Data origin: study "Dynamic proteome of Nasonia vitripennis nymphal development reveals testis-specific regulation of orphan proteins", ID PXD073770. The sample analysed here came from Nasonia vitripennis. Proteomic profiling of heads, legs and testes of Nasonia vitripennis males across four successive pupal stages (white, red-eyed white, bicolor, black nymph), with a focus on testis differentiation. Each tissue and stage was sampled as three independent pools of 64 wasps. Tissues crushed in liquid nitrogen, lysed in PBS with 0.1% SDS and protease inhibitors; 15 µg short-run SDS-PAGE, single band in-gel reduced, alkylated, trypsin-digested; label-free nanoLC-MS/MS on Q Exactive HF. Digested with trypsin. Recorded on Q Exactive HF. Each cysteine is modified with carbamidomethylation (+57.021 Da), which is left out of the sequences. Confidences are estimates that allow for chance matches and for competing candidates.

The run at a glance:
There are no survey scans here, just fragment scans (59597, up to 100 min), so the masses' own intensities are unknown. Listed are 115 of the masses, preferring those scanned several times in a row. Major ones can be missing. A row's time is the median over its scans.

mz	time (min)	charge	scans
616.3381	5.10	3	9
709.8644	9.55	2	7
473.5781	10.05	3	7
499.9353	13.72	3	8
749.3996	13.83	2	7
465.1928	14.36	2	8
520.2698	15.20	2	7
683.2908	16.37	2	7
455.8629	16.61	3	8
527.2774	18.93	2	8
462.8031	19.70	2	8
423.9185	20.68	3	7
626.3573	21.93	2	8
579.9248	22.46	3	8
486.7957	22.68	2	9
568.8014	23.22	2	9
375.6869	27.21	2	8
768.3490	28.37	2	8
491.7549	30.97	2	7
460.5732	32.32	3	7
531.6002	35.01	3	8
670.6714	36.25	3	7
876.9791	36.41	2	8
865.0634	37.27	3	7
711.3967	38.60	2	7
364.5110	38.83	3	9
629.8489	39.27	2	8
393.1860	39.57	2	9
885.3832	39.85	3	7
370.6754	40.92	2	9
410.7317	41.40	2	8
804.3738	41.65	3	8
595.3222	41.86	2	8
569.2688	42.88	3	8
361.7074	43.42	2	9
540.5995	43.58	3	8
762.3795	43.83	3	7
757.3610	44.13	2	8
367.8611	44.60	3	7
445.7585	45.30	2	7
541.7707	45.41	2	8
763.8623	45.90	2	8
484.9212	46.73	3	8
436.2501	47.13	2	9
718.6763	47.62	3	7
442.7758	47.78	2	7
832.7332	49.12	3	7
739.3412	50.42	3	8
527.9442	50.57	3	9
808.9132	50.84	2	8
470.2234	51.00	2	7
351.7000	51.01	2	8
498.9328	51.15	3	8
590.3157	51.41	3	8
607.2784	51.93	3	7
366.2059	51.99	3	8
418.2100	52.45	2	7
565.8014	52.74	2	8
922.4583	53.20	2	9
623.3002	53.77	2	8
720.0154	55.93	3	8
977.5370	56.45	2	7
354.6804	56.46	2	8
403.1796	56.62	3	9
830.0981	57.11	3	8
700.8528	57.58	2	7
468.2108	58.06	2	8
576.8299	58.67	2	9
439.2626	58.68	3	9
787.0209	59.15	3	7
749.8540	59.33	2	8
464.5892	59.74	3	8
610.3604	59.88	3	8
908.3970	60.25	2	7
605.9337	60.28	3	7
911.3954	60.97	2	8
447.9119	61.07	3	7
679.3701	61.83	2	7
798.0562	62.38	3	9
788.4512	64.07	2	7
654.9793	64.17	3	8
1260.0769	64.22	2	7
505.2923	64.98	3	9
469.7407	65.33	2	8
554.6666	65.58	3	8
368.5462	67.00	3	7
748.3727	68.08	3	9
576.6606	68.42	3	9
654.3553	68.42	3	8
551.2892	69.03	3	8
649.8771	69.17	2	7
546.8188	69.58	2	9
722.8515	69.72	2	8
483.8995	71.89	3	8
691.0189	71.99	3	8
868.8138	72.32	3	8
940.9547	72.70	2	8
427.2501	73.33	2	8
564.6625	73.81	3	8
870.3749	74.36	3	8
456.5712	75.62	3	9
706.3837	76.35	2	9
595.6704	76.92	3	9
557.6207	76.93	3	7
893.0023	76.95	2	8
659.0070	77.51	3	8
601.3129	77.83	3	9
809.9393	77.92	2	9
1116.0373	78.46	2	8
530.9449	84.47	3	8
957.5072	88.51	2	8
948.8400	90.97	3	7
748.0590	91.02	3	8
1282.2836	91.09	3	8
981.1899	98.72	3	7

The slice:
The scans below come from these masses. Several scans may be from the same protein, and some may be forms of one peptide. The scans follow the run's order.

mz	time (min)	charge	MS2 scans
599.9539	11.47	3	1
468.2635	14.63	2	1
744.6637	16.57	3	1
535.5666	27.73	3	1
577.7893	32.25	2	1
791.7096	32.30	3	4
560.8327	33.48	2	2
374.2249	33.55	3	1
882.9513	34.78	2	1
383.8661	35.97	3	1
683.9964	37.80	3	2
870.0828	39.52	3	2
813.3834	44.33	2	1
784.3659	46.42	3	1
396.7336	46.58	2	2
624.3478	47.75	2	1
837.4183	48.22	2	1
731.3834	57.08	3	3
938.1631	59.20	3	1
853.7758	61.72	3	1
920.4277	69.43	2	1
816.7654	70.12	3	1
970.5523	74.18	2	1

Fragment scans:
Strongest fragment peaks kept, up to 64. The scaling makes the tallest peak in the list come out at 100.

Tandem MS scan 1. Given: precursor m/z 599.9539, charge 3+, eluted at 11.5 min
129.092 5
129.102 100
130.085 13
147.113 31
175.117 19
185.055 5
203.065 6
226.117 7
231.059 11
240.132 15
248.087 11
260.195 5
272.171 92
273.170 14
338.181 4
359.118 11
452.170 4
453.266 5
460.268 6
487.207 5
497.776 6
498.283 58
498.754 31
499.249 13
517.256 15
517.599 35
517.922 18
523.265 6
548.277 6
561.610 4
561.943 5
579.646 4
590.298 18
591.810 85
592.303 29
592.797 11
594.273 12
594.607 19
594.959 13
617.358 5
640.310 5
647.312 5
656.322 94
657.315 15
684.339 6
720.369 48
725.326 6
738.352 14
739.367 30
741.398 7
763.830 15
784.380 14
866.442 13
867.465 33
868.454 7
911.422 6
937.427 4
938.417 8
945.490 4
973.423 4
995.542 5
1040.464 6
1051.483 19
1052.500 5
Sequence: DDQKESVGPGNRNEPR
Assignment confidence: almost certain, 99%
Competing matches: none close
Assigned peaks:
129.092 5 ?
129.102 100 ?
130.085 13 ?
147.113 31 ?
175.117 19 y1
185.055 5 ?
203.065 6 a2
226.117 7 ?
231.059 11 b2
240.132 15 ?
248.087 11 ?
260.195 5 ?
272.171 92 y2
273.170 14 ?
338.181 4 ?
359.118 11 b3
452.170 4 ?
453.266 5 ?
460.268 6 ?
487.207 5 b4
497.776 6 ?
498.283 58 ?
498.754 31 y9(2+)
499.249 13 ?
517.256 15 ?
517.599 35 ?
517.922 18 ?
523.265 6 y14(3+)
548.277 6 y10(2+)
561.610 4 y15(3+)
561.943 5 y15(3+) 13C
579.646 4 ?
590.298 18 ?
591.810 85 y11(2+)
592.303 29 ?
592.797 11 ?
594.273 12 prec-NH3(3+)
594.607 19 prec-NH3(3+) 13C
594.959 13 ?
617.358 5 ?
640.310 5 ?
647.312 5 y12-H2O(2+)
656.322 94 y12(2+)
657.315 15 ?
684.339 6 ?
720.369 48 y13(2+)
725.326 6 ?
738.352 14 ?
739.367 30 ?
741.398 7 ?
763.830 15 b14(2+)
784.380 14 ?
866.442 13 ?
867.465 33 ?
868.454 7 ?
911.422 6 ?
937.427 4 ?
938.417 8 b9-H2O
945.490 4 ?
973.423 4 ?
995.542 5 ?
1040.464 6 ?
1051.483 19 ?
1052.500 5 ?

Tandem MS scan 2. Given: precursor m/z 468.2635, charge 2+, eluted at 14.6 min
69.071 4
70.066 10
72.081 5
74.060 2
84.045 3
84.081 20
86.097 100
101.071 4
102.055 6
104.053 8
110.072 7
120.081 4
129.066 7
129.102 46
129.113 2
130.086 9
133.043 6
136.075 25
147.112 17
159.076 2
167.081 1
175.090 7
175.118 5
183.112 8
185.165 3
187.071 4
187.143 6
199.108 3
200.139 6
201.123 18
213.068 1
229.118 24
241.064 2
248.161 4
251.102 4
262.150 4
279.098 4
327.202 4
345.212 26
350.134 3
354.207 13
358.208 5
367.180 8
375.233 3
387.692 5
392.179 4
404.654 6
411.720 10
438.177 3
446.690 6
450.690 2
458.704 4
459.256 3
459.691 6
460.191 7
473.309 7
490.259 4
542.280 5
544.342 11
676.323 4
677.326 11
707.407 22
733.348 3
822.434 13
Sequence: IDYAKPTK
Assignment confidence: almost certain, 99%
Competing matches: none close
Assigned peaks:
69.071 4 ?
70.066 10 immonium P
72.081 5 ?
74.060 2 immonium T
84.045 3 ?
84.081 20 immonium K-NH3
86.097 100 immonium L/I
101.071 4 ?
102.055 6 ?
104.053 8 ?
110.072 7 ?
120.081 4 ?
129.066 7 ?
129.102 46 y1-H2O
129.113 2 ?
130.086 9 y1-NH3
133.043 6 ?
136.075 25 immonium Y
147.112 17 y1
159.076 2 ?
167.081 1 ?
175.090 7 ?
175.118 5 ?
183.112 8 ?
185.165 3 ?
187.071 4 ?
187.143 6 ?
199.108 3 int PT
200.139 6 int AK
201.123 18 a2
213.068 1 ?
229.118 24 b2
241.064 2 ?
248.161 4 y2
251.102 4 int DY-CO
262.150 4 ?
279.098 4 int DY
327.202 4 y3-H2O
345.212 26 y3
350.134 3 int DYA
354.207 13 y6(2+)
358.208 5 ?
367.180 8 ?
375.233 3 ?
387.692 5 ?
392.179 4 b3
404.654 6 ?
411.720 10 y7(2+)
438.177 3 ?
446.690 6 ?
450.690 2 ?
458.704 4 ?
459.256 3 prec-H2O(2+)
459.691 6 ?
460.191 7 ?
473.309 7 y4
490.259 4 ?
542.280 5 ?
544.342 11 y5
676.323 4 ?
677.326 11 ?
707.407 22 y6
733.348 3 ?
822.434 13 y7

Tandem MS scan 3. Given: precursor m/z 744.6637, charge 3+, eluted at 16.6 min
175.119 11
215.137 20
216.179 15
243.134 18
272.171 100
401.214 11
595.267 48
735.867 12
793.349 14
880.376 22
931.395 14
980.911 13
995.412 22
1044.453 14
Sequence: LEESGHRNHEYSGYGDEPR
Assignment confidence: highly likely, 90%
Competing matches: none close
Assigned peaks:
175.119 11 y1
215.137 20 a2
216.179 15 ?
243.134 18 b2
272.171 100 y2
401.214 11 y3
595.267 48 b10(2+)
735.867 12 ?
793.349 14 y7
880.376 22 y8
931.395 14 ?
980.911 13 b17(2+)
995.412 22 y17(2+)
1044.453 14 ?

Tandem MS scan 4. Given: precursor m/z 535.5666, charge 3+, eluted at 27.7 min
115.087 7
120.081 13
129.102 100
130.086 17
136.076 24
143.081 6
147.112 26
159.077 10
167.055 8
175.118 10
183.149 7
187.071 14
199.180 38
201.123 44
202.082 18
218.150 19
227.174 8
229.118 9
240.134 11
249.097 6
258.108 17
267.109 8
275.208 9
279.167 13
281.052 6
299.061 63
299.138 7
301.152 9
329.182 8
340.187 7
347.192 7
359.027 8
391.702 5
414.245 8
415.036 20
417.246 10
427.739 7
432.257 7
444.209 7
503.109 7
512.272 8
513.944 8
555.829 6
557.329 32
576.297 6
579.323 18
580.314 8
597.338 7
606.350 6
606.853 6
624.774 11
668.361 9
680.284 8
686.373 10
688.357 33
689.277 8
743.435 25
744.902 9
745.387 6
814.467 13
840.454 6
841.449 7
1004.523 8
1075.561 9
Sequence: no reliable match

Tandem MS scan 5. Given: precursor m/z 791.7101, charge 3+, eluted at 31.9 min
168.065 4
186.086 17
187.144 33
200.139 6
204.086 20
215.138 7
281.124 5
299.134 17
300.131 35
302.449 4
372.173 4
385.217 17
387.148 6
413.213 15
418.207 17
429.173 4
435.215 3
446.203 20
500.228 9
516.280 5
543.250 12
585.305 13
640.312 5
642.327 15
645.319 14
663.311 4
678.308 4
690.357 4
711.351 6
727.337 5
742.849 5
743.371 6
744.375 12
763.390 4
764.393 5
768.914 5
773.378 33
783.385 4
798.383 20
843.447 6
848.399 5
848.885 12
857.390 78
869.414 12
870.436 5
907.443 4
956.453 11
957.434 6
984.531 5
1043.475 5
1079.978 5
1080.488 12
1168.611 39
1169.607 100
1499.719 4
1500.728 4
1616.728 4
Sequence: TIPSNFPPSSAGSSSSASANNGHAK
Assignment confidence: highly likely, 90%
Competing matches: none close
Assigned peaks:
168.065 4 ?
186.086 17 ?
187.144 33 a2
200.139 6 y2-H2O
204.086 20 ?
215.138 7 b2
281.124 5 int PSN-H2O
299.134 17 int PSN
300.131 35 int ANN
302.449 4 ?
372.173 4 ?
385.217 17 ?
387.148 6 ?
413.213 15 ?
418.207 17 ?
429.173 4 ?
435.215 3 y9(2+)
446.203 20 int PSNF
500.228 9 ?
516.280 5 ?
543.250 12 ?
585.305 13 ?
640.312 5 y6
642.327 15 b6-H2O
645.319 14 ?
663.311 4 ?
678.308 4 ?
690.357 4 ?
711.351 6 y7
727.337 5 ?
742.849 5 ?
743.371 6 ?
744.375 12 ?
763.390 4 ?
764.393 5 ?
768.914 5 ?
773.378 33 ?
783.385 4 ?
798.383 20 y8
843.447 6 ?
848.399 5 y19-H2O(2+)
848.885 12 y19-NH3(2+)
857.390 78 y19(2+)
869.414 12 y9
870.436 5 ?
907.443 4 ?
956.453 11 y10
957.434 6 ?
984.531 5 ?
1043.475 5 y11
1079.978 5 y23(2+)
1080.488 12 ?
1168.611 39 ?
1169.607 100 ?
1499.719 4 ?
1500.728 4 ?
1616.728 4 y18

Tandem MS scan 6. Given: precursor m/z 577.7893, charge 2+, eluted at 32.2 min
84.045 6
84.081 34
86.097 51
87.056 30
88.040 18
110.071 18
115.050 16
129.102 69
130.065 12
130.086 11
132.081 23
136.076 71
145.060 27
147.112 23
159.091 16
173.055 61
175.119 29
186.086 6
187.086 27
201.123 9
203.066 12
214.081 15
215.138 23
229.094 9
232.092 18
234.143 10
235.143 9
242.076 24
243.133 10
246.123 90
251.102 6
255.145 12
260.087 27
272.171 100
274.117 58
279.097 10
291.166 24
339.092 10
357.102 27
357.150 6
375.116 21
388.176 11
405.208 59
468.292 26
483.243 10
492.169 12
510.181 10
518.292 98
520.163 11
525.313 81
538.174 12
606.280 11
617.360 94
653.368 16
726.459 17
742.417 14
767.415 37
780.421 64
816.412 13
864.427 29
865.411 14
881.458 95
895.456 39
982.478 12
Sequence: SWNNQGPVPR
Assignment confidence: almost certain, 99%
Competing matches: none close
Assigned peaks:
84.045 6 immonium Q-NH3
84.081 34 ?
86.097 51 ?
87.056 30 immonium N
88.040 18 ?
110.071 18 ?
115.050 16 ?
129.102 69 ?
130.065 12 ?
130.086 11 ?
132.081 23 ?
136.076 71 ?
145.060 27 ?
147.112 23 ?
159.091 16 immonium W
173.055 61 ?
175.119 29 y1
186.086 6 ?
187.086 27 ?
201.123 9 ?
203.066 12 ?
214.081 15 ?
215.138 23 ?
229.094 9 ?
232.092 18 ?
234.143 10 ?
235.143 9 ?
242.076 24 ?
243.133 10 ?
246.123 90 a2
251.102 6 ?
255.145 12 y2-NH3
260.087 27 ?
272.171 100 y2
274.117 58 b2
279.097 10 ?
291.166 24 ?
339.092 10 ?
357.102 27 ?
357.150 6 int NNQ
375.116 21 ?
388.176 11 ?
405.208 59 ?
468.292 26 y4
483.243 10 ?
492.169 12 ?
510.181 10 ?
518.292 98 ?
520.163 11 ?
525.313 81 y5
538.174 12 ?
606.280 11 ?
617.360 94 ?
653.368 16 y6
726.459 17 ?
742.417 14 ?
767.415 37 y7
780.421 64 ?
816.412 13 ?
864.427 29 y8-NH3
865.411 14 ?
881.458 95 y8
895.456 39 ?
982.478 12 ?
Probable co-eluting peptide: DGSDYVINGSK, 2+, precursor 577.77. Ions: y1 147.112, b2 173.055, y2 234.143, b3 260.087, y3 291.166, b4 375.116, y4 405.208, y5 518.292, b5 538.174, y6 617.360, y7 780.421, y8 895.456, y9 982.478

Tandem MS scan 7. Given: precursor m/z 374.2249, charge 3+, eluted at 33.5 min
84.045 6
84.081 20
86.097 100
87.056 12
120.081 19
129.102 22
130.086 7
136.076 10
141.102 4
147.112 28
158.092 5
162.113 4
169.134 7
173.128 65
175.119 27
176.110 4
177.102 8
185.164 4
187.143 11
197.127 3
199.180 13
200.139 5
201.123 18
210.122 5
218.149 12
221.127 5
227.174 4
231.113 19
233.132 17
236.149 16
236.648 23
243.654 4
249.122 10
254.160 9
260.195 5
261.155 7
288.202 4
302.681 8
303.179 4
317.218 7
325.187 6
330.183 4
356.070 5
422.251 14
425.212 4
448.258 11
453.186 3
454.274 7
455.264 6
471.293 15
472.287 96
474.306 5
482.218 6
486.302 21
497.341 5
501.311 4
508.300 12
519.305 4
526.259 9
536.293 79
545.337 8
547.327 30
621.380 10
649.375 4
Sequence: RPPANLPSLR
Assignment confidence: almost certain, 99%
Competing matches: none close
Assigned peaks:
84.045 6 ?
84.081 20 ?
86.097 100 immonium L/I
87.056 12 immonium N
120.081 19 ?
129.102 22 ?
130.086 7 ?
136.076 10 ?
141.102 4 ?
147.112 28 ?
158.092 5 y1-NH3
162.113 4 ?
169.134 7 ?
173.128 65 int SL-CO
175.119 27 y1
176.110 4 b3(2+)
177.102 8 ?
185.164 4 ?
187.143 11 ?
197.127 3 ?
199.180 13 ?
200.139 5 ?
201.123 18 int SL
210.122 5 ?
218.149 12 ?
221.127 5 ?
227.174 4 ?
231.113 19 ?
233.132 17 ?
236.149 16 b2-H2O
236.648 23 y4(2+)
243.654 4 ?
249.122 10 ?
254.160 9 b2
260.195 5 ?
261.155 7 ?
288.202 4 y2
302.681 8 ?
303.179 4 ?
317.218 7 ?
325.187 6 int NLP
330.183 4 ?
356.070 5 ?
422.251 14 b4
425.212 4 ?
448.258 11 ?
453.186 3 ?
454.274 7 y4-H2O
455.264 6 y4-NH3
471.293 15 ?
472.287 96 y4
474.306 5 ?
482.218 6 ?
486.302 21 ?
497.341 5 ?
501.311 4 ?
508.300 12 a5
519.305 4 ?
526.259 9 ?
536.293 79 b5
545.337 8 ?
547.327 30 ?
621.380 10 a6
649.375 4 b6

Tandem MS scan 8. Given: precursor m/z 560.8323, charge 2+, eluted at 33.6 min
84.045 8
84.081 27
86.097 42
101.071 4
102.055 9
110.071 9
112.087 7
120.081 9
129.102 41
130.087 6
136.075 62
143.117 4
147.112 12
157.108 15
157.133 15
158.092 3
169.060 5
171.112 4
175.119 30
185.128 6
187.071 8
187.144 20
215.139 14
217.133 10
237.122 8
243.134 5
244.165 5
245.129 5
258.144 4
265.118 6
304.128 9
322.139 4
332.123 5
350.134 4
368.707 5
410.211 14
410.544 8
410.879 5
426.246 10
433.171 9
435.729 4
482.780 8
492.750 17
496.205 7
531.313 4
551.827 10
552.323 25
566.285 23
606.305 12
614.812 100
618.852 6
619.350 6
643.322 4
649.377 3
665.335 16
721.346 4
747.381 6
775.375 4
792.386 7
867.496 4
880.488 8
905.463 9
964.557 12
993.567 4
Sequence: RPPANLPSLR
Assignment confidence: highly likely, 90%
Competing matches: none close
Assigned peaks:
84.045 8 ?
84.081 27 ?
86.097 42 immonium L/I
101.071 4 ?
102.055 9 ?
110.071 9 ?
112.087 7 immonium R-NH3
120.081 9 ?
129.102 41 ?
130.087 6 ?
136.075 62 ?
143.117 4 ?
147.112 12 ?
157.108 15 y1-H2O
157.133 15 ?
158.092 3 y1-NH3
169.060 5 ?
171.112 4 ?
175.119 30 y1
185.128 6 ?
187.071 8 ?
187.144 20 ?
215.139 14 ?
217.133 10 ?
237.122 8 ?
243.134 5 ?
244.165 5 ?
245.129 5 ?
258.144 4 ?
265.118 6 ?
304.128 9 ?
322.139 4 ?
332.123 5 ?
350.134 4 ?
368.707 5 ?
410.211 14 ?
410.544 8 ?
410.879 5 ?
426.246 10 ?
433.171 9 ?
435.729 4 ?
482.780 8 y9(2+)
492.750 17 ?
496.205 7 ?
531.313 4 ?
551.827 10 prec-H2O(2+)
552.323 25 prec-NH3(2+)
566.285 23 ?
606.305 12 ?
614.812 100 ?
618.852 6 ?
619.350 6 ?
643.322 4 ?
649.377 3 b6
665.335 16 ?
721.346 4 ?
747.381 6 ?
775.375 4 ?
792.386 7 ?
867.496 4 y8
880.488 8 ?
905.463 9 ?
964.557 12 y9
993.567 4 ?

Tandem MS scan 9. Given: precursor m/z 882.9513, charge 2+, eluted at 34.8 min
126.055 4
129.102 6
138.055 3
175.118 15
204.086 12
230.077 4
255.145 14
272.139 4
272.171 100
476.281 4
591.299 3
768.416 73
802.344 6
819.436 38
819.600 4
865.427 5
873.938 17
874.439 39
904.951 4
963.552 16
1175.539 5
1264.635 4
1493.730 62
Sequence: NDTSGNGRPAPLLAEPR
Assignment confidence: highly likely, 90%
Competing matches: none close
Assigned peaks:
126.055 4 ?
129.102 6 ?
138.055 3 ?
175.118 15 y1
204.086 12 ?
230.077 4 b2
255.145 14 y2-NH3
272.139 4 ?
272.171 100 y2
476.281 4 ?
591.299 3 ?
768.416 73 y15(2+)
802.344 6 b8
819.436 38 ?
819.600 4 ?
865.427 5 ?
873.938 17 prec-H2O(2+)
874.439 39 prec-NH3(2+)
904.951 4 ?
963.552 16 y9
1175.539 5 ?
1264.635 4 ?
1493.730 62 b15

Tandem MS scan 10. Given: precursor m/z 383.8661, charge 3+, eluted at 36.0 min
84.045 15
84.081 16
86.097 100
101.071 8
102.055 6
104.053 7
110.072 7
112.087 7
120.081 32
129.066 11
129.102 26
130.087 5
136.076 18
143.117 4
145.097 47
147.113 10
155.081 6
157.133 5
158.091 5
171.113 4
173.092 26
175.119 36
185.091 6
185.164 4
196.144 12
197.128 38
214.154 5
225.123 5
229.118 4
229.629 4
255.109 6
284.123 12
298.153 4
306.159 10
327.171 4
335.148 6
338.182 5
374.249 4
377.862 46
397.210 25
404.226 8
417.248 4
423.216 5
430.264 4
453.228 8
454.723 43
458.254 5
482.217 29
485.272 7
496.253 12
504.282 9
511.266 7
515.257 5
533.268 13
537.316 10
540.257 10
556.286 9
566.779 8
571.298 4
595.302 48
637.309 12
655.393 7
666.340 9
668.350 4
Sequence: QIDRPSFMR
Assignment confidence: almost certain, 99%
Competing matches: none close
Assigned peaks:
84.045 15 immonium Q-NH3
84.081 16 ?
86.097 100 immonium L/I
101.071 8 a1
102.055 6 ?
104.053 7 immonium M
110.072 7 ?
112.087 7 immonium R-NH3
120.081 32 immonium F
129.066 11 ?
129.102 26 ?
130.087 5 ?
136.076 18 ?
143.117 4 ?
145.097 47 ?
147.113 10 ?
155.081 6 ?
157.133 5 ?
158.091 5 y1-NH3
171.113 4 ?
173.092 26 ?
175.119 36 y1
185.091 6 int PS
185.164 4 ?
196.144 12 ?
197.128 38 ?
214.154 5 a2
225.123 5 b2-NH3
229.118 4 int ID
229.629 4 ?
255.109 6 ?
284.123 12 ?
298.153 4 ?
306.159 10 y2
327.171 4 ?
335.148 6 ?
338.182 5 ?
374.249 4 ?
377.862 46 prec-H2O(3+)
397.210 25 y6(2+)
404.226 8 ?
417.248 4 ?
423.216 5 ?
430.264 4 ?
453.228 8 y3
454.723 43 y7(2+)
458.254 5 ?
482.217 29 ?
485.272 7 ?
496.253 12 b4-NH3
504.282 9 ?
511.266 7 y8(2+)
515.257 5 ?
533.268 13 ?
537.316 10 ?
540.257 10 y4
556.286 9 ?
566.779 8 ?
571.298 4 ?
595.302 48 ?
637.309 12 y5
655.393 7 ?
666.340 9 ?
668.350 4 ?

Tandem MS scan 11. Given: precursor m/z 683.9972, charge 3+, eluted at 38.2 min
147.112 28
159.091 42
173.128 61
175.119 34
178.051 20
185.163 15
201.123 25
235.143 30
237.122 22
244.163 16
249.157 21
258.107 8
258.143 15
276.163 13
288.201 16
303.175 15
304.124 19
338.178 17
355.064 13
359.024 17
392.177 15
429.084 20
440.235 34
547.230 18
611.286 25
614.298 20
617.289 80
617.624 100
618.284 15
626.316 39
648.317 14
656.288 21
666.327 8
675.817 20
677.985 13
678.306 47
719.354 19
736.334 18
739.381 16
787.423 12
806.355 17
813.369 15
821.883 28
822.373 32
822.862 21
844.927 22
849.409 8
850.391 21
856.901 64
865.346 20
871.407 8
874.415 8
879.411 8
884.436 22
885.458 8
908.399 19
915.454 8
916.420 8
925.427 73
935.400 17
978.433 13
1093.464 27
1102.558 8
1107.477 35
Sequence: TVHSVRDEEEELWHQR
Assignment confidence: highly likely, 90%
Competing matches: none close
Assigned peaks:
147.112 28 ?
159.091 42 immonium W
173.128 61 a2
175.119 34 y1
178.051 20 ?
185.163 15 ?
201.123 25 b2
235.143 30 ?
237.122 22 ?
244.163 16 ?
249.157 21 ?
258.107 8 ?
258.143 15 ?
276.163 13 ?
288.201 16 ?
303.175 15 y2
304.124 19 ?
338.178 17 b3
355.064 13 ?
359.024 17 ?
392.177 15 ?
429.084 20 ?
440.235 34 y3
547.230 18 ?
611.286 25 ?
614.298 20 ?
617.289 80 y14(3+)
617.624 100 y14(3+) 13C
618.284 15 ?
626.316 39 y4
648.317 14 ?
656.288 21 b11(2+)
666.327 8 ?
675.817 20 ?
677.985 13 prec-H2O(3+)
678.306 47 ?
719.354 19 ?
736.334 18 ?
739.381 16 ?
787.423 12 ?
806.355 17 ?
813.369 15 ?
821.883 28 ?
822.373 32 ?
822.862 21 ?
844.927 22 ?
849.409 8 ?
850.391 21 ?
856.901 64 y13(2+)
865.346 20 ?
871.407 8 ?
874.415 8 b14(2+)
879.411 8 ?
884.436 22 ?
885.458 8 ?
908.399 19 ?
915.454 8 ?
916.420 8 y14-H2O(2+)
925.427 73 y14(2+)
935.400 17 ?
978.433 13 ?
1093.464 27 ?
1102.558 8 ?
1107.477 35 ?

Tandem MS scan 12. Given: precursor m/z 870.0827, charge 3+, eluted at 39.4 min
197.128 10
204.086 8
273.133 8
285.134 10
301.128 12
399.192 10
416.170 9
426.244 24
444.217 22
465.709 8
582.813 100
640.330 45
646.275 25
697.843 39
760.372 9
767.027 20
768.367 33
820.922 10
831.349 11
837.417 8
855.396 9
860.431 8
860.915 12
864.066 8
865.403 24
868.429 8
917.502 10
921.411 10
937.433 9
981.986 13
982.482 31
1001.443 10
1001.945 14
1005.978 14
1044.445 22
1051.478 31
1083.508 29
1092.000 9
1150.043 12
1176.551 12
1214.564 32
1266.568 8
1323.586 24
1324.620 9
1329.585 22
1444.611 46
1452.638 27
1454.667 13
Sequence: TRADSDVSGPLDDDLGPGGNSRPGPR
Assignment confidence: highly likely, 90%
Competing matches: none close
Assigned peaks:
197.128 10 ?
204.086 8 ?
273.133 8 ?
285.134 10 ?
301.128 12 ?
399.192 10 ?
416.170 9 ?
426.244 24 y4
444.217 22 b4
465.709 8 ?
582.813 100 y12(2+)
640.330 45 y13(2+)
646.275 25 b6
697.843 39 y14(2+)
760.372 9 ?
767.027 20 ?
768.367 33 ?
820.922 10 ?
831.349 11 ?
837.417 8 ?
855.396 9 ?
860.431 8 y17(2+)
860.915 12 ?
864.066 8 prec-H2O(3+)
865.403 24 ?
868.429 8 ?
917.502 10 ?
921.411 10 ?
937.433 9 ?
981.986 13 y20(2+)
982.482 31 ?
1001.443 10 ?
1001.945 14 ?
1005.978 14 ?
1044.445 22 ?
1051.478 31 ?
1083.508 29 ?
1092.000 9 b22(2+)
1150.043 12 ?
1176.551 12 ?
1214.564 32 b12
1266.568 8 ?
1323.586 24 ?
1324.620 9 ?
1329.585 22 b13
1444.611 46 b14
1452.638 27 ?
1454.667 13 ?

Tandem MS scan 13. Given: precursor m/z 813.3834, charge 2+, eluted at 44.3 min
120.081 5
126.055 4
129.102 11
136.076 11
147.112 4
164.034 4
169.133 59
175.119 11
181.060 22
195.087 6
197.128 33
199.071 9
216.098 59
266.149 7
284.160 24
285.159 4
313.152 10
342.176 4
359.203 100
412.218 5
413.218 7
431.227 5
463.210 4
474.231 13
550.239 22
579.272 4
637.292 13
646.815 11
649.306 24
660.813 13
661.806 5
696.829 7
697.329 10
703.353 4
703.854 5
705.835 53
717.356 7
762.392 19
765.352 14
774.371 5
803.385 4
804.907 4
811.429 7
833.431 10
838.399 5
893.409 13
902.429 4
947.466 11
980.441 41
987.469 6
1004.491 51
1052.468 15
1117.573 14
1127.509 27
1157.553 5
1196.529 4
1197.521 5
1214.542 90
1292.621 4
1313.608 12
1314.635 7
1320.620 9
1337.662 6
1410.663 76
Sequence: SQPVSFSQQYDPSR
Assignment confidence: almost certain, 99%
Competing matches: none close
Assigned peaks:
120.081 5 immonium F
126.055 4 ?
129.102 11 ?
136.076 11 immonium Y
147.112 4 ?
164.034 4 ?
169.133 59 int PV-CO
175.119 11 y1
181.060 22 ?
195.087 6 ?
197.128 33 int PV
199.071 9 b2-NH3
216.098 59 b2
266.149 7 int PVS-H2O
284.160 24 int PVS
285.159 4 ?
313.152 10 b3
342.176 4 y3-NH3
359.203 100 y3
412.218 5 b4
413.218 7 ?
431.227 5 int PVSF
463.210 4 ?
474.231 13 y4
550.239 22 ?
579.272 4 ?
637.292 13 y5
646.815 11 ?
649.306 24 ?
660.813 13 ?
661.806 5 ?
696.829 7 y12-H2O(2+)
697.329 10 y12-H2O(2+) 13C
703.353 4 ?
703.854 5 ?
705.835 53 y12(2+)
717.356 7 ?
762.392 19 ?
765.352 14 y6
774.371 5 ?
803.385 4 ?
804.907 4 ?
811.429 7 ?
833.431 10 ?
838.399 5 ?
893.409 13 y7
902.429 4 ?
947.466 11 ?
980.441 41 y8
987.469 6 ?
1004.491 51 ?
1052.468 15 ?
1117.573 14 ?
1127.509 27 y9
1157.553 5 ?
1196.529 4 y10-H2O
1197.521 5 y10-NH3
1214.542 90 y10
1292.621 4 ?
1313.608 12 y11
1314.635 7 ?
1320.620 9 ?
1337.662 6 ?
1410.663 76 y12

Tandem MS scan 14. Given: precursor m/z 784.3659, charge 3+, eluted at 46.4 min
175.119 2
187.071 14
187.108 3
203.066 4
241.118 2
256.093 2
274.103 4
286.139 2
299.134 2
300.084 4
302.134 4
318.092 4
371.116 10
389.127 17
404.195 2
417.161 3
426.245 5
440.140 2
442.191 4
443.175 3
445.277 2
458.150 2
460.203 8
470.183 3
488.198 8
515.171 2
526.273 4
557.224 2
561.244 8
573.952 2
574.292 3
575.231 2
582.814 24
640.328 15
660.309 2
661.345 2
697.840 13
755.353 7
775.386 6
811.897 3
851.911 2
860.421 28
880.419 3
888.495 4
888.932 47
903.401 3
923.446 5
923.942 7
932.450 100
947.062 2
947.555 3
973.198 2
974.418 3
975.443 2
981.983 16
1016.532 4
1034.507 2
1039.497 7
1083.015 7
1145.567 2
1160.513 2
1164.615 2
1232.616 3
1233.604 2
Against scan 12, this peptide measures about 257.15 Da lighter. Recurring here: scan 12's y4, y12(2+), y13(2+), y14(2+), y17(2+) and y20(2+). Moved by the same mass: that scan's b4 to 187.071 (b2 here), b6 to 389.127 (b4 here).
Sequence: ADSDVSGPLDDDLGPGGNSRPGPR
Assignment confidence: almost certain, 99%
Competing matches: none close
Assigned peaks:
175.119 2 y1
187.071 14 b2
187.108 3 int VS
203.066 4 int DS
241.118 2 ?
256.093 2 b3-H2O
274.103 4 b3
286.139 2 int DLG
299.134 2 ?
300.084 4 int DSD-H2O
302.134 4 int SDV
318.092 4 int DSD
371.116 10 b4-H2O
389.127 17 b4
404.195 2 ?
417.161 3 int DSDV
426.245 5 y4
440.140 2 ?
442.191 4 ?
443.175 3 ?
445.277 2 ?
458.150 2 ?
460.203 8 a5
470.183 3 b5-H2O
488.198 8 b5
515.171 2 ?
526.273 4 y11(2+)
557.224 2 b6-H2O
561.244 8 ?
573.952 2 ?
574.292 3 ?
575.231 2 b6
582.814 24 y12(2+)
640.328 15 y13(2+)
660.309 2 ?
661.345 2 ?
697.840 13 y14(2+)
755.353 7 y15(2+)
775.386 6 ?
811.897 3 y16(2+)
851.911 2 y17-NH3(2+)
860.421 28 y17(2+)
880.419 3 y18-NH3(2+)
888.495 4 ?
888.932 47 y18(2+)
903.401 3 ?
923.446 5 y19-H2O(2+)
923.942 7 y19-NH3(2+)
932.450 100 y19(2+)
947.062 2 ?
947.555 3 ?
973.198 2 ?
974.418 3 ?
975.443 2 ?
981.983 16 y20(2+)
1016.532 4 ?
1034.507 2 y11-NH3
1039.497 7 y21(2+)
1083.015 7 y22(2+)
1145.567 2 ?
1160.513 2 ?
1164.615 2 y12
1232.616 3 ?
1233.604 2 ?

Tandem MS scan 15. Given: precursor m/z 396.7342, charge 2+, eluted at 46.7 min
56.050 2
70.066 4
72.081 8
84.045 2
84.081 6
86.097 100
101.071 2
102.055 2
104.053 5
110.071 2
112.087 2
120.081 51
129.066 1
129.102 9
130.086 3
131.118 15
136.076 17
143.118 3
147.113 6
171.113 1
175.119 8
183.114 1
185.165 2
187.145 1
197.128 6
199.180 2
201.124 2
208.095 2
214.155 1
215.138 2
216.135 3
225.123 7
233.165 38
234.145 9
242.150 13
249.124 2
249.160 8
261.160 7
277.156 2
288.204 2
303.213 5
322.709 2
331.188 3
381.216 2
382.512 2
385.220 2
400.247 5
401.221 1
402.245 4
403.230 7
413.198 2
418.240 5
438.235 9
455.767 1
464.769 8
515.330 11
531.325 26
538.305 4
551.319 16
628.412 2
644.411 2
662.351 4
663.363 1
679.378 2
Sequence: LQLGFSK
Assignment confidence: almost certain, 99%
Competing matches: none close
Assigned peaks:
56.050 2 ?
70.066 4 ?
72.081 8 ?
84.045 2 immonium Q-NH3
84.081 6 immonium K-NH3
86.097 100 immonium L/I
101.071 2 immonium Q
102.055 2 ?
104.053 5 ?
110.071 2 ?
112.087 2 ?
120.081 51 immonium F
129.066 1 ?
129.102 9 y1-H2O
130.086 3 y1-NH3
131.118 15 ?
136.076 17 ?
143.118 3 int LG-CO
147.113 6 y1
171.113 1 int LG
175.119 8 ?
183.114 1 ?
185.165 2 ?
187.145 1 ?
197.128 6 ?
199.180 2 ?
201.124 2 ?
208.095 2 ?
214.155 1 a2
215.138 2 ?
216.135 3 y2-H2O
225.123 7 b2-NH3
233.165 38 ?
234.145 9 y2
242.150 13 b2
249.124 2 ?
249.160 8 ?
261.160 7 ?
277.156 2 ?
288.204 2 ?
303.213 5 ?
322.709 2 ?
331.188 3 y6-H2O(2+)
381.216 2 y3
382.512 2 ?
385.220 2 ?
400.247 5 ?
401.221 1 ?
402.245 4 ?
403.230 7 ?
413.198 2 ?
418.240 5 ?
438.235 9 y4
455.767 1 ?
464.769 8 ?
515.330 11 ?
531.325 26 ?
538.305 4 ?
551.319 16 y5
628.412 2 ?
644.411 2 ?
662.351 4 y6-NH3
663.363 1 ?
679.378 2 y6

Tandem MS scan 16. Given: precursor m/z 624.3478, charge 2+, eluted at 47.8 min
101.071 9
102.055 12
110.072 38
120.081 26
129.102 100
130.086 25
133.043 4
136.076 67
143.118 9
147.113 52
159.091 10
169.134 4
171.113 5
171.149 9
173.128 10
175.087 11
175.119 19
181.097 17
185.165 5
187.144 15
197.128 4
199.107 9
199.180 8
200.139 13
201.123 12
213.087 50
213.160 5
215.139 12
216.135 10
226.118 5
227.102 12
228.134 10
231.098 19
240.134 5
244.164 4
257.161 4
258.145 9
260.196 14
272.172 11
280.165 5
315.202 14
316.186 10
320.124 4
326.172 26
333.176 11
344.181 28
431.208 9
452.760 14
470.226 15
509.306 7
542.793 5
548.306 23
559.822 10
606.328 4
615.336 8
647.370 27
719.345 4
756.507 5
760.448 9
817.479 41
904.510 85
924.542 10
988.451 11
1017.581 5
Sequence: (ac)-STLSGIVSKGEK
Assignment confidence: almost certain, 99%
Competing matches: none close
Assigned peaks:
101.071 9 ?
102.055 12 a1
110.072 38 ?
120.081 26 ?
129.102 100 y1-H2O
130.086 25 y1-NH3
133.043 4 ?
136.076 67 ?
143.118 9 int GI-CO
147.113 52 y1
159.091 10 ?
169.134 4 ?
171.113 5 int GI
171.149 9 ?
173.128 10 int LS-CO
175.087 11 ?
175.119 19 ?
181.097 17 ?
185.165 5 int IV-CO
187.144 15 int TL-CO
197.128 4 int TL-H2O
199.107 9 ?
199.180 8 ?
200.139 13 ?
201.123 12 int LS
213.087 50 b2-H2O
213.160 5 int IV
215.139 12 int TL
216.135 10 int SK
226.118 5 ?
227.102 12 ?
228.134 10 ?
231.098 19 b2
240.134 5 ?
244.164 4 ?
257.161 4 ?
258.145 9 y2-H2O
260.196 14 ?
272.172 11 ?
280.165 5 ?
315.202 14 int VSK
316.186 10 a3
320.124 4 ?
326.172 26 b3-H2O
333.176 11 y3
344.181 28 b3
431.208 9 b4
452.760 14 y9(2+)
470.226 15 b5-H2O
509.306 7 y10(2+)
542.793 5 ?
548.306 23 y5
559.822 10 y11(2+)
606.328 4 ?
615.336 8 prec-H2O(2+)
647.370 27 y6
719.345 4 ?
756.507 5 ?
760.448 9 y7
817.479 41 y8
904.510 85 y9
924.542 10 ?
988.451 11 ?
1017.581 5 y10

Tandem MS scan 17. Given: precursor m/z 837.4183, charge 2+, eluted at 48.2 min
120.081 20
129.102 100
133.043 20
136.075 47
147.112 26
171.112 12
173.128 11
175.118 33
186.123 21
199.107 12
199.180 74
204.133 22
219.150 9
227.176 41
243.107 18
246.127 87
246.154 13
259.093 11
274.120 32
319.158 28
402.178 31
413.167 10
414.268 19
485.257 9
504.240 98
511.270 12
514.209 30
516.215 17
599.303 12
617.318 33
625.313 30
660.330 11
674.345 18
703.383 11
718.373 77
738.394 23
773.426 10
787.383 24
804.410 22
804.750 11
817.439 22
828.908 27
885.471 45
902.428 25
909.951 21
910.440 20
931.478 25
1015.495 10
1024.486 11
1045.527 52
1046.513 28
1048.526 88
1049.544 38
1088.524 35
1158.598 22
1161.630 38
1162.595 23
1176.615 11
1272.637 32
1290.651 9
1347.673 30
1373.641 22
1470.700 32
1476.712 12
Sequence: CLQNLNNVTIGQDGK
Assignment confidence: almost certain, 99%
Competing matches: none close
Assigned peaks:
120.081 20 ?
129.102 100 y1-H2O
133.043 20 a1
136.075 47 ?
147.112 26 y1
171.112 12 ?
173.128 11 ?
175.118 33 ?
186.123 21 y2-H2O
199.107 12 ?
199.180 74 ?
204.133 22 y2
219.150 9 ?
227.176 41 ?
243.107 18 ?
246.127 87 a2
246.154 13 ?
259.093 11 ?
274.120 32 b2
319.158 28 y3
402.178 31 b3
413.167 10 ?
414.268 19 ?
485.257 9 ?
504.240 98 y5
511.270 12 ?
514.209 30 ?
516.215 17 b4
599.303 12 y6-H2O
617.318 33 y6
625.313 30 ?
660.330 11 ?
674.345 18 ?
703.383 11 ?
718.373 77 y7
738.394 23 ?
773.426 10 ?
787.383 24 ?
804.410 22 ?
804.750 11 ?
817.439 22 y8
828.908 27 prec-NH3(2+)
885.471 45 ?
902.428 25 ?
909.951 21 ?
910.440 20 ?
931.478 25 y9
1015.495 10 ?
1024.486 11 ?
1045.527 52 y10
1046.513 28 ?
1048.526 88 ?
1049.544 38 ?
1088.524 35 ?
1158.598 22 y11
1161.630 38 ?
1162.595 23 ?
1176.615 11 ?
1272.637 32 y12
1290.651 9 ?
1347.673 30 ?
1373.641 22 ?
1470.700 32 b13
1476.712 12 ?
Probable co-eluting peptide: TPEGEIYFINHQAR, 2+, precursor 837.92. Ions: y1 175.118, b2 199.107, y2 246.154, y4 511.270, b5 514.209, y5 625.313, y6 738.394, y8 1048.526, y10 1290.651, y11 1347.673, y12 1476.712

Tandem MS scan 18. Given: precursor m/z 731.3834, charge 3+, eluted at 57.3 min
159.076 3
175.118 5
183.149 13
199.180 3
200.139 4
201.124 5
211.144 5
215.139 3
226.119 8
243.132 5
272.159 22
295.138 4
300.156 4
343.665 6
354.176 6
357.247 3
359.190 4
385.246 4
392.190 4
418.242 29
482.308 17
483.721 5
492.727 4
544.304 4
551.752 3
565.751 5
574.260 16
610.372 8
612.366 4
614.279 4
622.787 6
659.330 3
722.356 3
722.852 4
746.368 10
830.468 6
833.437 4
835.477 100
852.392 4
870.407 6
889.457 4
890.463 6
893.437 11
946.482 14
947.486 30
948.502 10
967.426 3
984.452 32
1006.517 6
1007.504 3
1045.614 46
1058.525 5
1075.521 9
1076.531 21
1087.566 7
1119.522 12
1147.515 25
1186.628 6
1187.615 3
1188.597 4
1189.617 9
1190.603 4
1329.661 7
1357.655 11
Sequence: DYRGPPPSNYPIPQQPPLR
Assignment confidence: almost certain, 99%
Competing matches: none close
Assigned peaks:
159.076 3 ?
175.118 5 y1
183.149 13 int PI-CO
199.180 3 ?
200.139 4 ?
201.124 5 ?
211.144 5 int PI
215.139 3 ?
226.119 8 int PQ
243.132 5 ?
272.159 22 ?
295.138 4 b5(2+)
300.156 4 ?
343.665 6 b6(2+)
354.176 6 int PQQ
357.247 3 ?
359.190 4 ?
385.246 4 ?
392.190 4 b7(2+)
418.242 29 y7(2+)
482.308 17 y4
483.721 5 b9-H2O(2+)
492.727 4 b9(2+)
544.304 4 ?
551.752 3 ?
565.751 5 b10-NH3(2+)
574.260 16 b10(2+)
610.372 8 y5
612.366 4 ?
614.279 4 b11-NH3(2+)
622.787 6 b11(2+)
659.330 3 ?
722.356 3 ?
722.852 4 ?
746.368 10 ?
830.468 6 ?
833.437 4 ?
835.477 100 y7
852.392 4 b8-H2O
870.407 6 b8
889.457 4 ?
890.463 6 ?
893.437 11 ?
946.482 14 ?
947.486 30 ?
948.502 10 y17-H2O(2+)
967.426 3 b9-NH3
984.452 32 b9
1006.517 6 ?
1007.504 3 ?
1045.614 46 y9
1058.525 5 ?
1075.521 9 ?
1076.531 21 ?
1087.566 7 ?
1119.522 12 a10
1147.515 25 b10
1186.628 6 ?
1187.615 3 ?
1188.597 4 ?
1189.617 9 ?
1190.603 4 ?
1329.661 7 a12
1357.655 11 b12
Probable co-eluting peptide: TGLLEGGGSAEVELK, 2+, precursor 730.39. Ions: b2 159.076, b3 272.159, b4 385.246, y9 889.457, y10 946.482, y11 1075.521

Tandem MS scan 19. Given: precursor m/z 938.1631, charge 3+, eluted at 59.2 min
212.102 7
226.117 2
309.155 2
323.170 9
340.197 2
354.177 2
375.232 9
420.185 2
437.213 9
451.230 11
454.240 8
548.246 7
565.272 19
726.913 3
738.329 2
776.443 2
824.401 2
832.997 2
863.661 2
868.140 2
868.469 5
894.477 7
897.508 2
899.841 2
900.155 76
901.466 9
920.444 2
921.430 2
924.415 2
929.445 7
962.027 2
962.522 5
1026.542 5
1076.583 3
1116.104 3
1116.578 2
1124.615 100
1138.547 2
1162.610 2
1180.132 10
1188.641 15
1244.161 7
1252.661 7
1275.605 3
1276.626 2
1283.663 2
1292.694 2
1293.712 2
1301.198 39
Sequence: GGPPQQPVEEEIVPRPIIKEEDLSR
Assignment confidence: highly likely, 90%
Competing matches: none close
Assigned peaks:
212.102 7 b3
226.117 2 int PQ
309.155 2 b4
323.170 9 int PPQ
340.197 2 ?
354.177 2 int PQQ
375.232 9 y3
420.185 2 b5-NH3
437.213 9 b5
451.230 11 int PPQQ
454.240 8 ?
548.246 7 b6-NH3
565.272 19 b6
726.913 3 y12(2+)
738.329 2 ?
776.443 2 y13(2+)
824.401 2 ?
832.997 2 y14(2+)
863.661 2 ?
868.140 2 ?
868.469 5 ?
894.477 7 ?
897.508 2 y15(2+)
899.841 2 ?
900.155 76 y23(3+)
901.466 9 ?
920.444 2 ?
921.430 2 ?
924.415 2 ?
929.445 7 ?
962.027 2 y16(2+)
962.522 5 y16(2+) 13C
1026.542 5 y17(2+)
1076.583 3 ?
1116.104 3 y19-NH3(2+)
1116.578 2 ?
1124.615 100 y19(2+)
1138.547 2 ?
1162.610 2 ?
1180.132 10 y20-NH3(2+)
1188.641 15 y20(2+)
1244.161 7 y21-NH3(2+)
1252.661 7 y21(2+)
1275.605 3 ?
1276.626 2 ?
1283.663 2 ?
1292.694 2 y22-NH3(2+)
1293.712 2 ?
1301.198 39 y22(2+)

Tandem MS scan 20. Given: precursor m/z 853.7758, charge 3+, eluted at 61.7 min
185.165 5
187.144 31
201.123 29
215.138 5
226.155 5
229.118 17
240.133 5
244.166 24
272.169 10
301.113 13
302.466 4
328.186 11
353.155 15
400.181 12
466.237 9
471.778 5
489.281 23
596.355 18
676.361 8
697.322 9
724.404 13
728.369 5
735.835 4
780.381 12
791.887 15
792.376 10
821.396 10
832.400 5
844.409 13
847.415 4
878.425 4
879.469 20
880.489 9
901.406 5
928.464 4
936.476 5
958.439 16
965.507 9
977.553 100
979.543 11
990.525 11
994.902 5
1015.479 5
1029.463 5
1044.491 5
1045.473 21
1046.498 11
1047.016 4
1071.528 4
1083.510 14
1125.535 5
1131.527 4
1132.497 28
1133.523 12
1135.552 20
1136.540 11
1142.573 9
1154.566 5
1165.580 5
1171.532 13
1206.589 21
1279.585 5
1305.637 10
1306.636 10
Sequence: IPAGQGAGGAVGM(ox)AGSGNIPGVQGPPLGR
Assignment confidence: highly likely, 90%
Competing matches: none close
Assigned peaks:
185.165 5 ?
187.144 31 ?
201.123 29 ?
215.138 5 ?
226.155 5 ?
229.118 17 ?
240.133 5 ?
244.166 24 ?
272.169 10 ?
301.113 13 ?
302.466 4 ?
328.186 11 ?
353.155 15 ?
400.181 12 ?
466.237 9 ?
471.778 5 ?
489.281 23 y10(2+)
596.355 18 y6
676.361 8 ?
697.322 9 ?
724.404 13 y7
728.369 5 ?
735.835 4 ?
780.381 12 ?
791.887 15 ?
792.376 10 ?
821.396 10 ?
832.400 5 y18-NH3(2+)
844.409 13 ?
847.415 4 ?
878.425 4 ?
879.469 20 b11
880.489 9 y9
901.406 5 ?
928.464 4 ?
936.476 5 b12
958.439 16 ?
965.507 9 ?
977.553 100 y10
979.543 11 ?
990.525 11 ?
994.902 5 ?
1015.479 5 ?
1029.463 5 ?
1044.491 5 ?
1045.473 21 ?
1046.498 11 ?
1047.016 4 y24(2+)
1071.528 4 ?
1083.510 14 b13
1125.535 5 ?
1131.527 4 ?
1132.497 28 ?
1133.523 12 ?
1135.552 20 ?
1136.540 11 b14-H2O
1142.573 9 ?
1154.566 5 b14
1165.580 5 ?
1171.532 13 ?
1206.589 21 ?
1279.585 5 ?
1305.637 10 ?
1306.636 10 ?

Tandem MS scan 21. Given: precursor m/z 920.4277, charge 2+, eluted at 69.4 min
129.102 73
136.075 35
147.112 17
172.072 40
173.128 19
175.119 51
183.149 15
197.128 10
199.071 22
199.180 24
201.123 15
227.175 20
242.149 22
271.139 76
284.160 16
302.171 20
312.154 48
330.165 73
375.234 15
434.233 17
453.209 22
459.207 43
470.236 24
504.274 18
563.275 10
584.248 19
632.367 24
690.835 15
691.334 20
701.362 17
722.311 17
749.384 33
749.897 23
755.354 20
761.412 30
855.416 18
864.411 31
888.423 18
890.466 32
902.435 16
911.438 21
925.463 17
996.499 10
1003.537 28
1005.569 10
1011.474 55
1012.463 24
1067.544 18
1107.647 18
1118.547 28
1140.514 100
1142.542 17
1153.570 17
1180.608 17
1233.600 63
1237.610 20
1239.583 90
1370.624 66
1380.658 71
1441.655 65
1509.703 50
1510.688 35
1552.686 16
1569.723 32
Sequence: NGVQAMVEFDSVESATR
Assignment confidence: almost certain, 99%
Competing matches: none close
Assigned peaks:
129.102 73 ?
136.075 35 ?
147.112 17 ?
172.072 40 b2
173.128 19 ?
175.119 51 y1
183.149 15 ?
197.128 10 ?
199.071 22 ?
199.180 24 ?
201.123 15 ?
227.175 20 ?
242.149 22 ?
271.139 76 b3
284.160 16 ?
302.171 20 ?
312.154 48 ?
330.165 73 ?
375.234 15 ?
434.233 17 y4
453.209 22 b5-NH3
459.207 43 ?
470.236 24 b5
504.274 18 ?
563.275 10 y5
584.248 19 b6-NH3
632.367 24 ?
690.835 15 ?
691.334 20 ?
701.362 17 ?
722.311 17 ?
749.384 33 y7
749.897 23 ?
755.354 20 ?
761.412 30 ?
855.416 18 ?
864.411 31 y8
888.423 18 ?
890.466 32 ?
902.435 16 ?
911.438 21 ?
925.463 17 ?
996.499 10 ?
1003.537 28 ?
1005.569 10 ?
1011.474 55 y9
1012.463 24 ?
1067.544 18 ?
1107.647 18 ?
1118.547 28 ?
1140.514 100 y10
1142.542 17 ?
1153.570 17 ?
1180.608 17 ?
1233.600 63 ?
1237.610 20 ?
1239.583 90 y11
1370.624 66 y12
1380.658 71 ?
1441.655 65 y13
1509.703 50 ?
1510.688 35 ?
1552.686 16 y14-NH3
1569.723 32 y14

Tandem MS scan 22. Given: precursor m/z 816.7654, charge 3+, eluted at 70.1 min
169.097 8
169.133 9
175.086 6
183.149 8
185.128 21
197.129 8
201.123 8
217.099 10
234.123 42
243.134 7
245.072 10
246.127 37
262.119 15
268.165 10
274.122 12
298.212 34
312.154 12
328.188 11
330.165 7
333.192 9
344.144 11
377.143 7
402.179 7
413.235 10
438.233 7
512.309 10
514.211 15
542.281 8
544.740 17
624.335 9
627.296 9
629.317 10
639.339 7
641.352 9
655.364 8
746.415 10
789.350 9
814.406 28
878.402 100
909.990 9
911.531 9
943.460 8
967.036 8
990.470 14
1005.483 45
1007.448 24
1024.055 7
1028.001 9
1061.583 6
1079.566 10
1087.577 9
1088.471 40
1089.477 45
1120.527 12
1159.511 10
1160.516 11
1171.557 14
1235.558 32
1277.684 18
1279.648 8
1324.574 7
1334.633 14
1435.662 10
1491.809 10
Sequence: CLQNLNNVTIGQDGKLQLGFSK via the M+1 peak
Assignment confidence: more likely than not, 70%
Competing matches: none close
Assigned peaks:
169.097 8 ?
169.133 9 ?
175.086 6 ?
183.149 8 ?
185.128 21 ?
197.129 8 ?
201.123 8 ?
217.099 10 ?
234.123 42 ?
243.134 7 ?
245.072 10 ?
246.127 37 a2
262.119 15 ?
268.165 10 ?
274.122 12 b2
298.212 34 ?
312.154 12 ?
328.188 11 ?
330.165 7 ?
333.192 9 ?
344.144 11 ?
377.143 7 ?
402.179 7 b3
413.235 10 ?
438.233 7 y4
512.309 10 ?
514.211 15 ?
542.281 8 ?
544.740 17 ?
624.335 9 ?
627.296 9 ?
629.317 10 ?
639.339 7 y12(2+)
641.352 9 ?
655.364 8 ?
746.415 10 y14(2+)
789.350 9 ?
814.406 28 ?
878.402 100 ?
909.990 9 y17(2+)
911.531 9 ?
943.460 8 ?
967.036 8 ?
990.470 14 ?
1005.483 45 ?
1007.448 24 ?
1024.055 7 ?
1028.001 9 ?
1061.583 6 ?
1079.566 10 ?
1087.577 9 y20(2+)
1088.471 40 ?
1089.477 45 ?
1120.527 12 ?
1159.511 10 ?
1160.516 11 ?
1171.557 14 ?
1235.558 32 ?
1277.684 18 y12
1279.648 8 ?
1324.574 7 ?
1334.633 14 ?
1435.662 10 ?
1491.809 10 y14

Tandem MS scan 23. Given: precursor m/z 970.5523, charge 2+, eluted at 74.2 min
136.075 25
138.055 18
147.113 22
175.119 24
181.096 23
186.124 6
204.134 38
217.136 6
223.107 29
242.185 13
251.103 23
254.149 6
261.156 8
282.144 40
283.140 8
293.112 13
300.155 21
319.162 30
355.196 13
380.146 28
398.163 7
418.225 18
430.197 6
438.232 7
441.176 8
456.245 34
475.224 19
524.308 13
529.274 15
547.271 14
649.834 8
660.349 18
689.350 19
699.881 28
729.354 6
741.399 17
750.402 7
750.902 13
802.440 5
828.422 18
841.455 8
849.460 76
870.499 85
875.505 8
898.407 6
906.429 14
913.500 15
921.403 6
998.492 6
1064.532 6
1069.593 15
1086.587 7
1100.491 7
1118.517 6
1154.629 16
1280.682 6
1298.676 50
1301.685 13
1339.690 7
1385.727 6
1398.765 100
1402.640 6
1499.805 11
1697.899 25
Sequence: unidentified
Several fragments fit a peptide of similar m/z: IKPTTPFGQVPILEVDGK, 2+, precursor 970.05. Ions: y1 147.113, y2 204.134, b2 242.185, y3 319.162, y5 547.271, y8 870.499, y13 1398.765, y14 1499.805

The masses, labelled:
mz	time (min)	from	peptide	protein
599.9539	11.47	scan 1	DDQKESVGPGNRNEPR	BAT2 N-terminal domain-containing protein (A0A7M7IQ60)
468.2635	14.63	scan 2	IDYAKPTK	RRM domain-containing protein (A0A7M7Q878)
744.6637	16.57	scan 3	LEESGHRNHEYSGYGDEPR	RRM domain-containing protein (A0A7M7Q878)
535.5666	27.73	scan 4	unknown	-
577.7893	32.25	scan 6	SWNNQGPVPR	BAT2 N-terminal domain-containing protein (A0A7M7IQ60)
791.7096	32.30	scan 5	TIPSNFPPSSAGSSSSASANNGHAK	RRM domain-containing protein (A0A7M7Q878)
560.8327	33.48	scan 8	RPPANLPSLR	BAT2 N-terminal domain-containing protein (A0A7M7IQ60)
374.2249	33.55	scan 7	RPPANLPSLR	BAT2 N-terminal domain-containing protein (A0A7M7IQ60)
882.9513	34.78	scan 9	NDTSGNGRPAPLLAEPR	RRM domain-containing protein (A0A7M7Q878)
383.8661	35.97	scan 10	QIDRPSFMR	BAT2 N-terminal domain-containing protein (A0A7M7IQ60)
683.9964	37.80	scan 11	TVHSVRDEEEELWHQR	BAT2 N-terminal domain-containing protein (A0A7M7IQ60)
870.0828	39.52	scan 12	TRADSDVSGPLDDDLGPGGNSRPGPR	BAT2 N-terminal domain-containing protein (A0A7M7IQ60)
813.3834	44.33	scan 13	SQPVSFSQQYDPSR	BAT2 N-terminal domain-containing protein (A0A7M7IQ60)
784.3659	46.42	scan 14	ADSDVSGPLDDDLGPGGNSRPGPR	BAT2 N-terminal domain-containing protein (A0A7M7IQ60)
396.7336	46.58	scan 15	LQLGFSK	RRM domain-containing protein (A0A7M7Q878)
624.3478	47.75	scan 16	(ac)-STLSGIVSKGEK	BAT2 N-terminal domain-containing protein (A0A7M7IQ60)
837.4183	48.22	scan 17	CLQNLNNVTIGQDGK	RRM domain-containing protein (A0A7M7Q878)
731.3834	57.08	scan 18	DYRGPPPSNYPIPQQPPLR	BAT2 N-terminal domain-containing protein (A0A7M7IQ60)
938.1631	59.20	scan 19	GGPPQQPVEEEIVPRPIIKEEDLSR	BAT2 N-terminal domain-containing protein (A0A7M7IQ60)
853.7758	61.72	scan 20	IPAGQGAGGAVGM(ox)AGSGNIPGVQGPPLGR	BAT2 N-terminal domain-containing protein (A0A7M7IQ60)
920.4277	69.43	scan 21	NGVQAMVEFDSVESATR	RRM domain-containing protein (A0A7M7Q878)
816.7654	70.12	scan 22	CLQNLNNVTIGQDGKLQLGFSK via the M+1 peak (uncertain)	RRM domain-containing protein (A0A7M7Q878), if the peptide is right
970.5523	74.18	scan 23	unknown	-

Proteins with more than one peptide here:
- Scans 1, 6, 7, 8, 10, 11, 12, 13, 14, 16, 18, 19 and 20: 12 peptides of BAT2 N-terminal domain-containing protein (A0A7M7IQ60). These scans cover residues 2-13, 61-70, 209-237, 342-366, 464-479, 487-531, 658-666, 747-760 and 786-811 of its 2867 residues.
- Scans 2, 3, 5, 9, 15, 17 and 21: 7 peptides of RRM domain-containing protein (A0A7M7Q878). These scans cover residues 15-33, 81-97, 116-123, 148-164, 306-327 and 465-489 of its 495 residues. Scan 22 may belong here too.